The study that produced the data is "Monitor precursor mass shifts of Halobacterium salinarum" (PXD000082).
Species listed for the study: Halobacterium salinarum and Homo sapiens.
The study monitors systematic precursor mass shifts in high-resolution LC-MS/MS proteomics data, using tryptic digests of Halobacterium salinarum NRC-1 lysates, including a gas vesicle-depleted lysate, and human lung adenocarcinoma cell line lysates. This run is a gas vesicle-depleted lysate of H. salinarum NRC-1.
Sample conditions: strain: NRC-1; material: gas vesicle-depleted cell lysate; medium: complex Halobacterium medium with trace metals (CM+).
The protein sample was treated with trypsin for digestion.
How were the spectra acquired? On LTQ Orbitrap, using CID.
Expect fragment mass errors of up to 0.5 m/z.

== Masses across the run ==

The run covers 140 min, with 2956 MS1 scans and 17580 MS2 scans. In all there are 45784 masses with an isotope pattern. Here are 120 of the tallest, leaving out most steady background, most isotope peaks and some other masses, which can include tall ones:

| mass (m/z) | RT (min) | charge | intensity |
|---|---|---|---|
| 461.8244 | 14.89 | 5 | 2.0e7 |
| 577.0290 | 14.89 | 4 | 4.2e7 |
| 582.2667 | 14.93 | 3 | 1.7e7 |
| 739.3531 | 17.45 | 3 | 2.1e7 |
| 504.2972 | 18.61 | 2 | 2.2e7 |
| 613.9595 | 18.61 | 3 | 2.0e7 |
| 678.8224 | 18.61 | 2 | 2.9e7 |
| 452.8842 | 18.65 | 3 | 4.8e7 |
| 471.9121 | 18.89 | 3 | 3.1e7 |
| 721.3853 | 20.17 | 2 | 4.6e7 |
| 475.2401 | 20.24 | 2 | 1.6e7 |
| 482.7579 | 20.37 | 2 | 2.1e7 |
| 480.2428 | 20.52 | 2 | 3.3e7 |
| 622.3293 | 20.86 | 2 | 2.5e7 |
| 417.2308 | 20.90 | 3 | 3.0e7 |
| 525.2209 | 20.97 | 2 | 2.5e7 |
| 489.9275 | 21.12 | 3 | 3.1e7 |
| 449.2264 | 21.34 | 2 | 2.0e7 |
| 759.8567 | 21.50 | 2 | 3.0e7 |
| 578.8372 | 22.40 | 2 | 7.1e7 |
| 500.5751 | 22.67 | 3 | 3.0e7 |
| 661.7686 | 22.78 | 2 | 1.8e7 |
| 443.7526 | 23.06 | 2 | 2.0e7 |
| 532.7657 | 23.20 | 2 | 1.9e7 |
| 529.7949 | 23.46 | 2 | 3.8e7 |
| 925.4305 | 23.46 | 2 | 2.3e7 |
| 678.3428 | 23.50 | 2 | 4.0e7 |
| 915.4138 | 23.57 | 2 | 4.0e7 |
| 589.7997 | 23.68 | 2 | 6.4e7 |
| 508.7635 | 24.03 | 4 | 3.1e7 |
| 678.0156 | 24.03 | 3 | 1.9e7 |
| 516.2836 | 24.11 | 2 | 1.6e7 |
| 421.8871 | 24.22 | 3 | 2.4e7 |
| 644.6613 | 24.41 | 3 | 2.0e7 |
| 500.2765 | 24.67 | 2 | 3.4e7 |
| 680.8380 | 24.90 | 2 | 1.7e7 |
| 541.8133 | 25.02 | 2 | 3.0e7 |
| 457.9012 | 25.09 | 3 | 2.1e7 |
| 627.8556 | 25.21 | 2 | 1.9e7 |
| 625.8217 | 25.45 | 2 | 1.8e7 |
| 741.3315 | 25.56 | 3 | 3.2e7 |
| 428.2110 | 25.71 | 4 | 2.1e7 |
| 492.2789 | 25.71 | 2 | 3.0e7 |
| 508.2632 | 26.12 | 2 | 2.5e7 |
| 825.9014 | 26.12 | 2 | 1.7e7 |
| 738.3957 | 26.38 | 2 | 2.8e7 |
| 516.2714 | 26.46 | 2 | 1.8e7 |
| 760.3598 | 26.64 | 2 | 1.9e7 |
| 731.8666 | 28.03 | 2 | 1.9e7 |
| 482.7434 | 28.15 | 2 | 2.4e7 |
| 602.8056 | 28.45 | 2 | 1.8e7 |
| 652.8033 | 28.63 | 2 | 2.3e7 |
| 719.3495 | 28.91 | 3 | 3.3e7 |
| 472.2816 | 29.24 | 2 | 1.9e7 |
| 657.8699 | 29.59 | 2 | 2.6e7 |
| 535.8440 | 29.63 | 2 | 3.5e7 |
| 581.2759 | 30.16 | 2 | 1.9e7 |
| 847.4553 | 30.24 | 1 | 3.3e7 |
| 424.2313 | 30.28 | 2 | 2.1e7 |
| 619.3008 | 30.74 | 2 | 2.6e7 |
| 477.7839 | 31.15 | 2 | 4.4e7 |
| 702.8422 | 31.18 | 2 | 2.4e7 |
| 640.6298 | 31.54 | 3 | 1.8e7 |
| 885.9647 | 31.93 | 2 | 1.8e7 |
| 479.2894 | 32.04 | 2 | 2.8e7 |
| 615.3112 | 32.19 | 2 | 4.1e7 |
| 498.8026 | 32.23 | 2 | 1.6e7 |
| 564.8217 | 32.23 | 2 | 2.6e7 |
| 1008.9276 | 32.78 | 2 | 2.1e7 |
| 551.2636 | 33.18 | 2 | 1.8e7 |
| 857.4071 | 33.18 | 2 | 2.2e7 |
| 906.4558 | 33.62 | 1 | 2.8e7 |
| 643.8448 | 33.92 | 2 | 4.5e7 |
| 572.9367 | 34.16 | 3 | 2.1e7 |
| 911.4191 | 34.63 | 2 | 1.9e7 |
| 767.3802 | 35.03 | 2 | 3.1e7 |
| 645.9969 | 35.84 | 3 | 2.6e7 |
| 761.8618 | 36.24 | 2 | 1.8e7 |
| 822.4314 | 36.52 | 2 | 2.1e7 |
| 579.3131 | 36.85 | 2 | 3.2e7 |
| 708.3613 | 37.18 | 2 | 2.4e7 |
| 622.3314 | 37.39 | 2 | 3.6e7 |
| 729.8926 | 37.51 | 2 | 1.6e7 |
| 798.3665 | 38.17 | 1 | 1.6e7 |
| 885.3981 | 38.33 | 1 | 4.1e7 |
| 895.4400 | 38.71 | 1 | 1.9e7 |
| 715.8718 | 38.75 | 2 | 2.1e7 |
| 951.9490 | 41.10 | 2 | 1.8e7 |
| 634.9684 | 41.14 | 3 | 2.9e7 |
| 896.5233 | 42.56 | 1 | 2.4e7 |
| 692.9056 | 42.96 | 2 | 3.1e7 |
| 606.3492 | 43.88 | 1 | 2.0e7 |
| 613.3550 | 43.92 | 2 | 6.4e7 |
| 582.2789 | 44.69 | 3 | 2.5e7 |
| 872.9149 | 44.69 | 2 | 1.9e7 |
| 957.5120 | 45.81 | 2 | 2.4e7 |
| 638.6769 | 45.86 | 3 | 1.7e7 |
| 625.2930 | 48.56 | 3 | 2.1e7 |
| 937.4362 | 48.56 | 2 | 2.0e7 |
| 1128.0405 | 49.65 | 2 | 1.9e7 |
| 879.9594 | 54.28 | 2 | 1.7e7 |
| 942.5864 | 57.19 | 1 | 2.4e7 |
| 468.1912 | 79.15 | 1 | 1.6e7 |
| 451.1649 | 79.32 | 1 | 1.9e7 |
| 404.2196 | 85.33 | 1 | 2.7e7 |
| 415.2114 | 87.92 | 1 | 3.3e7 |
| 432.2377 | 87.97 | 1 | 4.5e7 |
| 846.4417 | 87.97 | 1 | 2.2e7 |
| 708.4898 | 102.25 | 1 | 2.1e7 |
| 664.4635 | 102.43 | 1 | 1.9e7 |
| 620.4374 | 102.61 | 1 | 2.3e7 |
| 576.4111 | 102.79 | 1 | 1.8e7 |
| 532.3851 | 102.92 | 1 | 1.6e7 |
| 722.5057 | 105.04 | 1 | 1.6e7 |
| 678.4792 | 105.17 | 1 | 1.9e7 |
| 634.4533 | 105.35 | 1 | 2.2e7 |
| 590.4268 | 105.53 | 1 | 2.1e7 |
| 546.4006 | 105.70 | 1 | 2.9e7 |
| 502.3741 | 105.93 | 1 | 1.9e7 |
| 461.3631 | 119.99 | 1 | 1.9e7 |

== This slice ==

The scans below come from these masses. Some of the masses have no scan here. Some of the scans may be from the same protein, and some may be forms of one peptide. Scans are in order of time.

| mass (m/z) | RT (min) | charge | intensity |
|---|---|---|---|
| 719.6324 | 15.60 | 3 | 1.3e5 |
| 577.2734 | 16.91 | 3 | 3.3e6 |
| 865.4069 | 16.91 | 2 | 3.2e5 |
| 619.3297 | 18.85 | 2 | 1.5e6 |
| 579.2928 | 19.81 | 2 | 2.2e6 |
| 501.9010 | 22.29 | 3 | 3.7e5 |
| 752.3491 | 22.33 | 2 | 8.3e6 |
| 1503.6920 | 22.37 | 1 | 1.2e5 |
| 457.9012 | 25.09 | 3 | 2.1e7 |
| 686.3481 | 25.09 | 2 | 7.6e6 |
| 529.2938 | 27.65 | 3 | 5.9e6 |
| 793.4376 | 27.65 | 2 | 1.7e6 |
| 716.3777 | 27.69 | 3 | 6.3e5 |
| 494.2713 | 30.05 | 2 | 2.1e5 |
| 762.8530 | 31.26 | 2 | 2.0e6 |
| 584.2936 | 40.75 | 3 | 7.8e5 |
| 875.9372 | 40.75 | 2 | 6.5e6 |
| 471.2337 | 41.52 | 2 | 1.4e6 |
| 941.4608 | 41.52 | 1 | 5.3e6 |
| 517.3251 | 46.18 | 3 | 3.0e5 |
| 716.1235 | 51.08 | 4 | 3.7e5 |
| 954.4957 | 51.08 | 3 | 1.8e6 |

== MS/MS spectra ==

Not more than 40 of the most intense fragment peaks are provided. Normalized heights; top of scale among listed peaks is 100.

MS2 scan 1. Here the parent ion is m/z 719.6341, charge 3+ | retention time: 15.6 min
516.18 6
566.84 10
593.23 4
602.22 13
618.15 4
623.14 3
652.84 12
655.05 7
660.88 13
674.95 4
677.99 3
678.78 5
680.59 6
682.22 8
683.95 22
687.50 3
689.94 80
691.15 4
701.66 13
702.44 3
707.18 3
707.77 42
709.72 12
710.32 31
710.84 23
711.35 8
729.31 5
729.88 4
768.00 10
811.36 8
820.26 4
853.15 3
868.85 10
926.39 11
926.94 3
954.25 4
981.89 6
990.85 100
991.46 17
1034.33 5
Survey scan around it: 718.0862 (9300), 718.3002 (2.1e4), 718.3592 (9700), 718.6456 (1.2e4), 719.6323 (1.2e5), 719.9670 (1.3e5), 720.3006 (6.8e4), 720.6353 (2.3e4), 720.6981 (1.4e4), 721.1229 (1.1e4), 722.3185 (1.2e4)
Peak annotations: 516.18 [b(10)++] | 566.84 [b(11)++] | 602.22 [b(12)++] | 623.14 [y(6)] | 652.84 [b(13)++] | 682.22 [b(7)] | 689.94 [b(20)+++] | 710.32 [b(14)++] | 768.00 [b(15)++] | 811.36 [b(16)++] | 853.15 [y(8)] | 868.85 [b(17)++] | 926.39 [b(18)++] | 954.25 [y(9)] | 990.85 [b(19)++] | 1034.33 [b(20)++]
Peptide call: HGTAEADIHVTATDDSDDESA
Confidence in the match: 99%
Protein: Hsp20-type molecular chaperone (hsp20D, Q9HSD8)

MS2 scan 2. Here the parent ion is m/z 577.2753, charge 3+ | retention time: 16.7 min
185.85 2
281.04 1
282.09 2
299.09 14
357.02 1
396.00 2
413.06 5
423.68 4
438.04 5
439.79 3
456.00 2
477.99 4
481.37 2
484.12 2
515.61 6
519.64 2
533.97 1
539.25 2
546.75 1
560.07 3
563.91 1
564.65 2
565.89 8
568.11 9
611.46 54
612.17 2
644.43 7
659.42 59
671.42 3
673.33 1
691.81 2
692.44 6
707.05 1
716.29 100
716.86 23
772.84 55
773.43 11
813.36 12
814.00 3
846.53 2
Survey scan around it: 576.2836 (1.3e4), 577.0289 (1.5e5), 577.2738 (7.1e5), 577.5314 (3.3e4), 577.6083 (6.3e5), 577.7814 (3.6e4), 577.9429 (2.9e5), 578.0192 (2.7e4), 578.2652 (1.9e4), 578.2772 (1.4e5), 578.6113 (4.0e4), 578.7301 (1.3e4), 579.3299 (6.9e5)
Peak annotations: 185.85 [b(2)] | 282.09 [b(3)-NH3] | 299.09 [b(3)] | 413.06 [b(4)] | 423.68 [y(8)++] | 477.99 [y(13)+++] | 481.37 [y(9)++] | 484.12 [y(4)] | 515.61 [y(14)+++] | 539.25 [y(15)+++] | 659.42 [y(12)++] | 716.29 [y(13)++] | 772.84 [y(14)++]
Peptide call: NAINPQMDGAPHPPDR
Confidence in the match: 90%
Protein: Ribosome maturation protein Sdo1 (sdo1, Q9HQ87)

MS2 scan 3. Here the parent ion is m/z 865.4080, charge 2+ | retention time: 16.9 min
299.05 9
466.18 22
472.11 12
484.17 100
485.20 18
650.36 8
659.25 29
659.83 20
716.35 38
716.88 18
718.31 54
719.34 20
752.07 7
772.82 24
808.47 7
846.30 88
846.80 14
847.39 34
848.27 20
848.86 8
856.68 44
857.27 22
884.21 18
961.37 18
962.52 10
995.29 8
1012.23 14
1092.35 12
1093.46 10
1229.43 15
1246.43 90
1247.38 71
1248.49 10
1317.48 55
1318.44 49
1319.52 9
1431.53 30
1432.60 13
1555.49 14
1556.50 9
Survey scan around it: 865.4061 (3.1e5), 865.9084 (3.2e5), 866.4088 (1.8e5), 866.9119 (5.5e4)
Same neutral mass as scan 2, in a different charge state and at about the same time. Shared peaks include that scan's b(3), y(4), y(12)++, y(13)++ and y(14)++.
Peak annotations: 299.05 [b(3)] | 466.18 [y(4)-H2O] | 472.11 [y(9)-H2O++] | 484.17 [y(4)] | 485.20 [y(4) isotope] | 650.36 [y(12)-H2O++] | 659.25 [y(12)++] | 716.35 [y(13)++] | 718.31 [y(6)] | 719.34 [y(6) isotope] | 752.07 [b(7)-NH3] | 772.82 [y(14)++] | 808.47 [y(15)++] | 846.30 [y(8)] | 856.68 [parent-H2O++] | 857.27 [parent-NH3++] | 884.21 [b(8)] | 961.37 [y(9)] | 962.52 [y(9) isotope] | 995.29 [b(10)-NH3] | 1012.23 [b(10)] | 1092.35 [y(10)] | 1093.46 [y(10) isotope] | 1229.43 [b(12)-NH3] | 1246.43 [b(12)] | 1247.38 [b(12) isotope] | 1317.48 [y(12)] | 1318.44 [y(12) isotope] | 1431.53 [y(13)] | 1432.60 [y(13) isotope] | 1555.49 [b(15)] | 1556.50 [b(15) isotope]
Peptide call: NAINPQMDGAPHPPDR
Confidence in the match: 99%
Protein: Ribosome maturation protein Sdo1 (sdo1, Q9HQ87)

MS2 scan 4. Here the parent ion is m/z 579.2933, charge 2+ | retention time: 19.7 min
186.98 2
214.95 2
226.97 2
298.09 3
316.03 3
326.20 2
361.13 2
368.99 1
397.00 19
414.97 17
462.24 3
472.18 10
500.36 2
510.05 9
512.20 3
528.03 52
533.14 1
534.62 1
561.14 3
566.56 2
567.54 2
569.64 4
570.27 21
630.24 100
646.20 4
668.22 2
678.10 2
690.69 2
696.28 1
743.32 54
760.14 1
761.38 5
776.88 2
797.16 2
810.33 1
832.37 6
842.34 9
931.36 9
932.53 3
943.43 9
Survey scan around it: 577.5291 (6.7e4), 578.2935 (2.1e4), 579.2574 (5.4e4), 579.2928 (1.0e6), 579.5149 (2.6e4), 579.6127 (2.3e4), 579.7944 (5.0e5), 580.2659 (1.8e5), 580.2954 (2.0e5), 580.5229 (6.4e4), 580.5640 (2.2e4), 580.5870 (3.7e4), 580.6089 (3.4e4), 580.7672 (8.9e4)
Peak annotations: 298.09 [b(3)-H2O] | 316.03 [b(3)] | 361.13 [y(3)] | 397.00 [b(4)-H2O] | 414.97 [b(4)] | 472.18 [y(9)++] | 570.27 [parent-H2O++] | 630.24 [y(6)] | 743.32 [y(7)] | 842.34 [y(8)] | 943.43 [y(9)]
Peptide call: DVTVIPDGEGR
Confidence in the match: 99%
Protein: Arginine deiminase (arcA, B0R9X5)

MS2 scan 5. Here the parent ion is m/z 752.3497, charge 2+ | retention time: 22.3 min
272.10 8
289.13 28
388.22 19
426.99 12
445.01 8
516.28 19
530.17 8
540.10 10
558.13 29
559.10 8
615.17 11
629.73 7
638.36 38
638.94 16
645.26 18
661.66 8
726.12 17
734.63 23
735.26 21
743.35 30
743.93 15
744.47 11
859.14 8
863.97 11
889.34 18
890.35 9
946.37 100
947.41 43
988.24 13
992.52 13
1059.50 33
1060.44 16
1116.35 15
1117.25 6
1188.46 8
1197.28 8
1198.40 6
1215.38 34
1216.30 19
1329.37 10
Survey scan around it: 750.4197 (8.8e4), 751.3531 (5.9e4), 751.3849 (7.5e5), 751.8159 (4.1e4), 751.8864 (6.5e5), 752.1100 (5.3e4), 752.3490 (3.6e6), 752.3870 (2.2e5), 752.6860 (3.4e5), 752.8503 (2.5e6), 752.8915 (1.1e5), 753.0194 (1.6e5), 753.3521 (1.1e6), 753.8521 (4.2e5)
Peak annotations: 272.10 [y(2)-NH3] | 289.13 [y(2)] | 388.22 [y(3)] | 426.99 [b(4)-H2O] | 516.28 [y(4)] | 530.17 [y(9)++ or a(5)] | 540.10 [b(5)-H2O] | 558.13 [b(5)] | 559.10 [b(5) isotope] | 615.17 [b(6)] | 638.36 [y(11)++] | 645.26 [y(5)] | 743.35 [parent-H2O++] | 859.14 [b(8)] | 889.34 [y(7)] | 890.35 [y(7) isotope] | 946.37 [y(8)] | 947.41 [y(8) isotope] | 988.24 [b(9)] | 1059.50 [y(9)] | 1060.44 [y(9) isotope] | 1116.35 [b(10)] | 1117.25 [b(10) isotope] | 1188.46 [y(10)] | 1215.38 [b(11)] | 1216.30 [b(11) isotope]
Peptide call: DLSELGEDEQVNR
Confidence in the match: 99%
Protein: Arginine deiminase (arcA, B0R9X5)

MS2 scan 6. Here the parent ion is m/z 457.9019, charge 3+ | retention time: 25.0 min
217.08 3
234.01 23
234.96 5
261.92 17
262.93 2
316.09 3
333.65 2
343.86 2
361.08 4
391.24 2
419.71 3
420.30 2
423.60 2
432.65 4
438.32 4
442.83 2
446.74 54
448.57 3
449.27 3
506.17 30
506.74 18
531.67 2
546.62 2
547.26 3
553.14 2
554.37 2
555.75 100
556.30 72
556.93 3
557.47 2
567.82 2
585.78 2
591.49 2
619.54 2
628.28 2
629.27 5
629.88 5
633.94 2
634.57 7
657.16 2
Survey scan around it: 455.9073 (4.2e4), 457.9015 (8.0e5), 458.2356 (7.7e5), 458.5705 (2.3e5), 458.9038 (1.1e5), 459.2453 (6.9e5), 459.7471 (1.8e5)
Peak annotations: 234.01 [a(2)] | 261.92 [b(2)] | 361.08 [b(3)] | 506.17 [y(9)++] | 555.75 [y(10)++] | 629.27 [y(11)++]
Peptide call: NFVDDDLVVAHK
Confidence in the match: 99%
Protein: Arginine deiminase (arcA, B0R9X5)

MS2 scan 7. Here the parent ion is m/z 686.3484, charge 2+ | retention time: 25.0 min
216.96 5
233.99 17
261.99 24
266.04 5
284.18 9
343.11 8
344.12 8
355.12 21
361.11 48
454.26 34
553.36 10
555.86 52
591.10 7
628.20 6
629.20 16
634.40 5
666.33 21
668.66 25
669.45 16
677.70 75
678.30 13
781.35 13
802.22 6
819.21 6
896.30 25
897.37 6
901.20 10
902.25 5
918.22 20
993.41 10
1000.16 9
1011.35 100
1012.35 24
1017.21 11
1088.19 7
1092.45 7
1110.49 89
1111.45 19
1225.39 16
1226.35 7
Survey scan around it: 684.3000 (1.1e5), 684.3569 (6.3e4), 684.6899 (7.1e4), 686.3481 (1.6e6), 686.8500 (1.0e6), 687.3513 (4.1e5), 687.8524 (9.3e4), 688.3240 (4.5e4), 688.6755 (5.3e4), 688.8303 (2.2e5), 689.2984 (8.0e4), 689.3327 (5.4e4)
The same neutral mass as scan 6, at another charge and at about the same time. Recurring here: scan 6's b(2), b(3), y(10)++ and y(11)++.
Peak annotations: 233.99 [a(2)] | 261.99 [b(2)] | 266.04 [y(2)-H2O] | 284.18 [y(2)] | 343.11 [b(3)-H2O] | 355.12 [y(3)] | 361.11 [b(3)] | 454.26 [y(4)] | 553.36 [y(5)] | 555.86 [y(10)++] | 591.10 [b(5)] | 629.20 [y(11)++] | 666.33 [y(6)] | 677.70 [parent-H2O++] | 781.35 [y(7)] | 802.22 [b(7)-NH3] | 819.21 [b(7)] | 896.30 [y(8)] | 897.37 [y(8) isotope] | 901.20 [b(8)-NH3] | 902.25 [b(8)-NH3 isotope] | 918.22 [b(8)] | 993.41 [y(9)-H2O] | 1011.35 [y(9)] | 1012.35 [y(9) isotope] | 1017.21 [b(9)] | 1088.19 [b(10)] | 1092.45 [y(10)-H2O] | 1110.49 [y(10)] | 1111.45 [y(10) isotope] | 1225.39 [b(11)] | 1226.35 [b(11) isotope]
Peptide call: NFVDDDLVVAHK
Confidence in the match: 99%
Protein: Arginine deiminase (arcA, B0R9X5)

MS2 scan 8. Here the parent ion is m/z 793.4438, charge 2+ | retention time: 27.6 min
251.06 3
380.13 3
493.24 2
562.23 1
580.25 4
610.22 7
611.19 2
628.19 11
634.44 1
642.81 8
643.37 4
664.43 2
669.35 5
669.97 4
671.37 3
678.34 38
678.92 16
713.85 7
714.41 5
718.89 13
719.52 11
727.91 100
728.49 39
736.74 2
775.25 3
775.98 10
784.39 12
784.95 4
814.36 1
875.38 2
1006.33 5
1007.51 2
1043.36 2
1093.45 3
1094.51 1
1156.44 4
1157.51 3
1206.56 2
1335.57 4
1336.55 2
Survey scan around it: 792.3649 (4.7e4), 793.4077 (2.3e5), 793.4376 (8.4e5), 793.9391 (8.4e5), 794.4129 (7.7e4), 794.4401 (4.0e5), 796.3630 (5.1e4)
Peak annotations: 251.06 [b(2)] | 380.13 [b(3)] | 493.24 [b(4)] | 562.23 [b(5)-H2O] | 580.25 [b(5)] | 642.81 [b(11)++] | 671.37 [y(6)] | 678.34 [b(12)++] | 718.89 [b(13)-H2O++] | 727.91 [b(13)++ or y(13)-H2O++] | 784.39 [parent-H2O++] | 814.36 [b(7)] | 1006.33 [y(9)] | 1007.51 [y(9) isotope] | 1043.36 [b(9)] | 1093.45 [y(10)] | 1094.51 [y(10) isotope] | 1156.44 [b(10)] | 1157.51 [b(10) isotope] | 1206.56 [y(11)] | 1335.57 [y(12)] | 1336.55 [y(12) isotope]
Peptide call: LHELSPHTQIQAVL
Confidence in the match: 90%
Protein: Arginine deiminase (arcA, B0R9X5)

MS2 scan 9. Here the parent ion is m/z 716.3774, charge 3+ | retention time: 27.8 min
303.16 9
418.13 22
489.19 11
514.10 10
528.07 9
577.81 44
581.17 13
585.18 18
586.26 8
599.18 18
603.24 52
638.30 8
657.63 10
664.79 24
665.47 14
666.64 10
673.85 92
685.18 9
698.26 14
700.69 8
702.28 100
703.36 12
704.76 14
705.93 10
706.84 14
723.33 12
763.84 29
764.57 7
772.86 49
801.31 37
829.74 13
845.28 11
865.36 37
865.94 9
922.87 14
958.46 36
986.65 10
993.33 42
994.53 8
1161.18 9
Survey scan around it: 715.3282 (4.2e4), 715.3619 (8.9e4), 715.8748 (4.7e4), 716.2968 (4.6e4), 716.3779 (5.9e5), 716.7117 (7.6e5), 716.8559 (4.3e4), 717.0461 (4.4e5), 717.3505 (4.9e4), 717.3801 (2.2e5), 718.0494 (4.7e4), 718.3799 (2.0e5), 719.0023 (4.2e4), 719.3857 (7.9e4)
Peak annotations: 303.16 [y(3)] | 418.13 [y(4)] | 489.19 [y(5)] | 514.10 [b(5)] | 577.81 [y(12)++] | 581.17 [b(12)++] | 585.18 [y(6)-H2O] | 603.24 [y(6)] | 638.30 [b(13)++] | 664.79 [b(14)-H2O++] | 673.85 [b(14)++] | 685.18 [y(14)++ or y(7)-NH3] | 702.28 [y(7)] | 703.36 [y(7) isotope] | 723.33 [b(15)++] | 763.84 [b(16)-H2O++] | 764.57 [b(16)-NH3++] | 772.86 [b(16)++] | 801.31 [y(8)] | 829.74 [b(17)++] | 865.36 [b(18)++] | 922.87 [b(19)++] | 958.46 [b(20)++] | 993.33 [b(10)]
Peptide call: GLTLEGHATLPANAVVNADAGR
Confidence in the match: 99%
Protein: Hsp20-type molecular chaperone (hsp20D, Q9HSD8)

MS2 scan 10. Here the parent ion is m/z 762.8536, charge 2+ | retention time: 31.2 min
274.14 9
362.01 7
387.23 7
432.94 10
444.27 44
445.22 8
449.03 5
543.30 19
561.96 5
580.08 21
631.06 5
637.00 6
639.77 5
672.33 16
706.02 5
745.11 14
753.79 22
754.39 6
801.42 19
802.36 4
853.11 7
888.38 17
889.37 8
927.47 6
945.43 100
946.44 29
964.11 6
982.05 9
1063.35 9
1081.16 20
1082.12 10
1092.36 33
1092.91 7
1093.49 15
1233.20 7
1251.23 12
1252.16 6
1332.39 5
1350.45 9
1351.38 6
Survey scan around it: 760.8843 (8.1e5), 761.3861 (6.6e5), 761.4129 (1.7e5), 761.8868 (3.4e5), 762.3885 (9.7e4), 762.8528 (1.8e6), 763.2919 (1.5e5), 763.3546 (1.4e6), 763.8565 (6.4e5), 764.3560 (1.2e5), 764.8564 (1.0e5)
Peak annotations: 274.14 [y(2)] | 362.01 [b(3)] | 387.23 [y(3)] | 432.94 [b(4)] | 444.27 [y(4)] | 445.22 [y(4) isotope] | 543.30 [y(5)] | 561.96 [b(5)-H2O] | 580.08 [b(5)] | 637.00 [b(6)] | 639.77 [y(12)++] | 672.33 [y(6)] | 706.02 [b(7)-H2O] | 753.79 [parent-H2O++] | 801.42 [y(7)] | 802.36 [y(7) isotope] | 853.11 [b(8)] | 888.38 [y(8)] | 889.37 [y(8) isotope] | 927.47 [y(9)-H2O] | 945.43 [y(9)] | 946.44 [y(9) isotope] | 964.11 [b(9)-H2O] | 982.05 [b(9)] | 1063.35 [b(10)-H2O] | 1081.16 [b(10)] | 1082.12 [b(10) isotope] | 1092.36 [y(10)] | 1251.23 [b(12)] | 1252.16 [b(12) isotope] | 1332.39 [b(13)-H2O] | 1350.45 [b(13)] | 1351.38 [b(13) isotope]
Peptide call: MDDAFGSEEVGLVR
Confidence in the match: 99%
Protein: Arginine deiminase (arcA, B0R9X5)

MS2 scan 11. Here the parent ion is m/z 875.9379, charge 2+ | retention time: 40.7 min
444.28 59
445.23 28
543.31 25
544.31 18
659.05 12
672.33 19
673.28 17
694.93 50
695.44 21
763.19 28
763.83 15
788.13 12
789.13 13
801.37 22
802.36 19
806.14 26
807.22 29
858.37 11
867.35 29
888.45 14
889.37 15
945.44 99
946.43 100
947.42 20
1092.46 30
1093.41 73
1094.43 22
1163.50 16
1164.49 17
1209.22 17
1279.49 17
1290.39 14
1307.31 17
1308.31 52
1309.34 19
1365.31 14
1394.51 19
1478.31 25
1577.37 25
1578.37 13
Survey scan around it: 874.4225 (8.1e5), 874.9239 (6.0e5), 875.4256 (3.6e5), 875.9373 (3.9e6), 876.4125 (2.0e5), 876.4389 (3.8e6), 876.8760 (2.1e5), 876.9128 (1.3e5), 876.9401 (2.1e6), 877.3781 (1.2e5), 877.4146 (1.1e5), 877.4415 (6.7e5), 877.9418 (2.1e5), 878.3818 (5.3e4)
Relative to scan 10, this peptide measures about 226.17 Da heavier. Recurring here: scan 10's y(4), y(5), y(6), y(7), y(8), y(9) and y(10).
Peak annotations: 444.28 [y(4)] | 543.31 [y(5)] | 672.33 [y(6)] | 801.37 [y(7)] | 888.45 [y(8)] | 945.44 [y(9)] | 1092.46 [y(10)] | 1163.50 [y(11)] | 1279.49 [a(12)]
Peptide call: LLMDDAFGSEEVGLVR
Confidence in the match: 99%
Protein: Arginine deiminase (arcA, B0R9X5)

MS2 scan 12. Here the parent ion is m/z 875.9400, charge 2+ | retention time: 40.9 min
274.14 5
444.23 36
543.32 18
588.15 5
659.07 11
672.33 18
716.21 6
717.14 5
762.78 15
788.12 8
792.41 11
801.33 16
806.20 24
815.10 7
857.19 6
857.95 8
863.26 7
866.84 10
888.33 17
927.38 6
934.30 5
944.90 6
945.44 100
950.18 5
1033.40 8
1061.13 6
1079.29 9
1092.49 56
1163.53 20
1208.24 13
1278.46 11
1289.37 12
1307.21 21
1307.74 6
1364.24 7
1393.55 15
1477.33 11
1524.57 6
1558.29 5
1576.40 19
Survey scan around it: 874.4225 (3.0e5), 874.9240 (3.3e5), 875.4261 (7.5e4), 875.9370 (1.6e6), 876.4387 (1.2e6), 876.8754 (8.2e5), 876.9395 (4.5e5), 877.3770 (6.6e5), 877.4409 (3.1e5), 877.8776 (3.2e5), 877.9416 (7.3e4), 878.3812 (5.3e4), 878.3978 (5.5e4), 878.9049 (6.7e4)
Same precursor as scan 11 and at about the same time. The peaks in common include scan 11's y(4), y(5), y(6), y(7), y(8), y(9), y(10) and y(11).
Peak annotations: 274.14 [y(2)] | 444.23 [y(4)] | 543.32 [y(5)] | 588.15 [b(5)] | 659.07 [b(6)] | 672.33 [y(6)] | 762.78 [y(14)++] | 788.12 [b(7)-H2O] | 801.33 [y(7)] | 806.20 [b(7)] | 863.26 [b(8)] | 866.84 [parent-H2O++] | 888.33 [y(8)] | 927.38 [y(9)-H2O] | 945.44 [y(9)] | 950.18 [b(9)] | 1061.13 [b(10)-H2O] | 1079.29 [b(10)] | 1092.49 [y(10)] | 1163.53 [y(11)] | 1208.24 [b(11)] | 1278.46 [y(12)] | 1289.37 [b(12)-H2O] | 1307.21 [b(12)] | 1364.24 [b(13)] | 1393.55 [y(13)] | 1477.33 [b(14)] | 1524.57 [y(14)] | 1576.40 [b(15)]
Peptide call: LLMDDAFGSEEVGLVR
Confidence in the match: 99%
Protein: Arginine deiminase (arcA, B0R9X5)

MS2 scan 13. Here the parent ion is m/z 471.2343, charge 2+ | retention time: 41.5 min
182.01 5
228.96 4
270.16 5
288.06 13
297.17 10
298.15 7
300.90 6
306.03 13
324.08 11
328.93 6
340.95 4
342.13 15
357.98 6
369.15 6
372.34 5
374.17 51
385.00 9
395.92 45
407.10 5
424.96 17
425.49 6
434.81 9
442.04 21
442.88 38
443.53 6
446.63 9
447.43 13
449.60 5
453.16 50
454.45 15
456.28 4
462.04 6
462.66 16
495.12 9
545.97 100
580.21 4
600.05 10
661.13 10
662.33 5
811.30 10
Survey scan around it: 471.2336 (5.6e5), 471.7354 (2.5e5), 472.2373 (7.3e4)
Peak annotations: 182.01 [y(1)] | 306.03 [a(3)] | 395.92 [y(3)] | 462.04 [parent-H2O++] | 495.12 [y(4)] | 545.97 [b(5)] | 661.13 [b(6)]
Peptide call: GFEIVDVY
Confidence in the match: 90%
Protein: Arginine deiminase (arcA, B0R9X5)

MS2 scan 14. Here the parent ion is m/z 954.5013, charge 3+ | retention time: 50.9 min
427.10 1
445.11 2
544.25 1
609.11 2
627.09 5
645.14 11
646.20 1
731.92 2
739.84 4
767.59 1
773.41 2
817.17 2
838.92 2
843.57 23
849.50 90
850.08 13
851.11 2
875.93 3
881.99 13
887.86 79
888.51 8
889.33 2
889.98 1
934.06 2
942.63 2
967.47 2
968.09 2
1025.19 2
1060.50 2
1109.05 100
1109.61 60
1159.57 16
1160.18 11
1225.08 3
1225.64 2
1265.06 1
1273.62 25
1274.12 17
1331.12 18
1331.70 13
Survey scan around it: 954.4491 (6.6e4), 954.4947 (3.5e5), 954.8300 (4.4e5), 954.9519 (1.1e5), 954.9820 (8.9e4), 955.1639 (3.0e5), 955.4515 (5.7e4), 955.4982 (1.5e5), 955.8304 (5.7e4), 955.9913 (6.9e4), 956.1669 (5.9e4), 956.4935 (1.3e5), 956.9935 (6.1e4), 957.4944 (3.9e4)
Peak annotations: 544.25 [b(5)] | 645.14 [b(6)] | 646.20 [b(6) isotope] | 739.84 [y(20)+++] | 773.41 [y(21)+++] | 817.17 [y(22)+++] | 843.57 [y(23)-H2O+++] | 850.08 [b(16)++] | 881.99 [y(24)-H2O+++] | 887.86 [y(24)+++] | 967.47 [y(17)++] | 1025.19 [y(18)++] | 1109.05 [y(20)++] | 1159.57 [y(21)++] | 1225.08 [y(22)++] | 1273.62 [y(23)++] | 1331.12 [y(24)++]
Peptide call: TVDPMTPADEQVDDALEALRPVIPIR
Confidence in the match: 90%
Protein: Ribosome maturation protein Sdo1 (sdo1, Q9HQ87)

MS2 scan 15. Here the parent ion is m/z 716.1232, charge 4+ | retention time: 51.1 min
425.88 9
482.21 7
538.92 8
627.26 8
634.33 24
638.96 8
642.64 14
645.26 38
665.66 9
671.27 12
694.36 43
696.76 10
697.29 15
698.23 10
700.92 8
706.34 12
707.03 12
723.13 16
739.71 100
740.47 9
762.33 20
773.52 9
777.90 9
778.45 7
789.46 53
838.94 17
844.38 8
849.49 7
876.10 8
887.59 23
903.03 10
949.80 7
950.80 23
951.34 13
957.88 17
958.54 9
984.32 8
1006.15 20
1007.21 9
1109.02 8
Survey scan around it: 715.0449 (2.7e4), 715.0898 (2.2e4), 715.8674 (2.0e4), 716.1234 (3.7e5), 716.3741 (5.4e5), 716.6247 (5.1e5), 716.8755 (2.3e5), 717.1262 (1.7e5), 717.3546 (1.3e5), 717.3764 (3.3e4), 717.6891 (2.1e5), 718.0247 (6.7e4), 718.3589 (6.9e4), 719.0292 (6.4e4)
Same neutral mass as scan 14, at another charge and at about the same time. The peaks in common include scan 14's b(6), y(20)++ and y(20)+++.
Peak annotations: 425.88 [y(7)++] | 627.26 [b(6)-H2O] | 638.96 [y(11)++] | 645.26 [b(6)] | 694.36 [y(6)] | 723.13 [y(13)-H2O++] | 739.71 [y(20)+++] | 789.46 [y(14)++] | 838.94 [y(15)++] | 849.49 [y(23)+++] | 903.03 [y(16)++] | 949.80 [b(18)++] | 1109.02 [y(20)++]
Peptide call: TVDPMTPADEQVDDALEALRPVIPIR
Confidence in the match: 90%
Protein: Ribosome maturation protein Sdo1 (sdo1, Q9HQ87)

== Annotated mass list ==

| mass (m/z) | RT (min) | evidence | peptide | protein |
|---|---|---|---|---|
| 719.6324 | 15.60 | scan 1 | HGTAEADIHVTATDDSDDESA | hsp20D |
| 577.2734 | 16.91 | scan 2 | NAINPQMDGAPHPPDR | sdo1 |
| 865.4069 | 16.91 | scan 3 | NAINPQMDGAPHPPDR | sdo1 |
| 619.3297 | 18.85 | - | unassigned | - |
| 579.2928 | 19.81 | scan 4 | DVTVIPDGEGR | arcA |
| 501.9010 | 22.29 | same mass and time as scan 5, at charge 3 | DLSELGEDEQVNR | arcA |
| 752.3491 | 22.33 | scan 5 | DLSELGEDEQVNR | arcA |
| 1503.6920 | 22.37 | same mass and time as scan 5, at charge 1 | DLSELGEDEQVNR | arcA |
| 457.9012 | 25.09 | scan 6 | NFVDDDLVVAHK | arcA |
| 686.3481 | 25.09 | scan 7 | NFVDDDLVVAHK | arcA |
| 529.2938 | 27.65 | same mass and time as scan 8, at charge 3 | LHELSPHTQIQAVL | arcA |
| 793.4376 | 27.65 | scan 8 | LHELSPHTQIQAVL | arcA |
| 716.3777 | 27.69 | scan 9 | GLTLEGHATLPANAVVNADAGR | hsp20D |
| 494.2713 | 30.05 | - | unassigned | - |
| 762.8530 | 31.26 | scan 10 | MDDAFGSEEVGLVR | arcA |
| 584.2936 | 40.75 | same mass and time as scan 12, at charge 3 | LLMDDAFGSEEVGLVR | arcA |
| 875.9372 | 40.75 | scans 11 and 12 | LLMDDAFGSEEVGLVR | arcA |
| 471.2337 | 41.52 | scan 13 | GFEIVDVY | arcA |
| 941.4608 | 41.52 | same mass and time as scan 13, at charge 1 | GFEIVDVY | arcA |
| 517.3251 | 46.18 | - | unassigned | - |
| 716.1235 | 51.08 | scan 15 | TVDPMTPADEQVDDALEALRPVIPIR | sdo1 |
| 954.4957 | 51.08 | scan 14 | TVDPMTPADEQVDDALEALRPVIPIR | sdo1 |

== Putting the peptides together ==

- Scans 1 and 9: 2 peptides of Hsp20-type molecular chaperone (hsp20D, Q9HSD8). These scans cover residues 87-108 and 124-144 of its 144 residues.
- Scans 2, 3, 14 and 15: 2 peptides of Ribosome maturation protein Sdo1 (sdo1, Q9HQ87). These scans cover residues 111-126 and 137-162 of its 241 residues.
- Scans 4, 5, 6, 7, 8, 10, 11, 12 and 13: 7 peptides of Arginine deiminase (arcA, B0R9X5). These scans cover residues 102-114, 122-135, 299-314, 343-354, 392-399 and 452-462 of its 486 residues.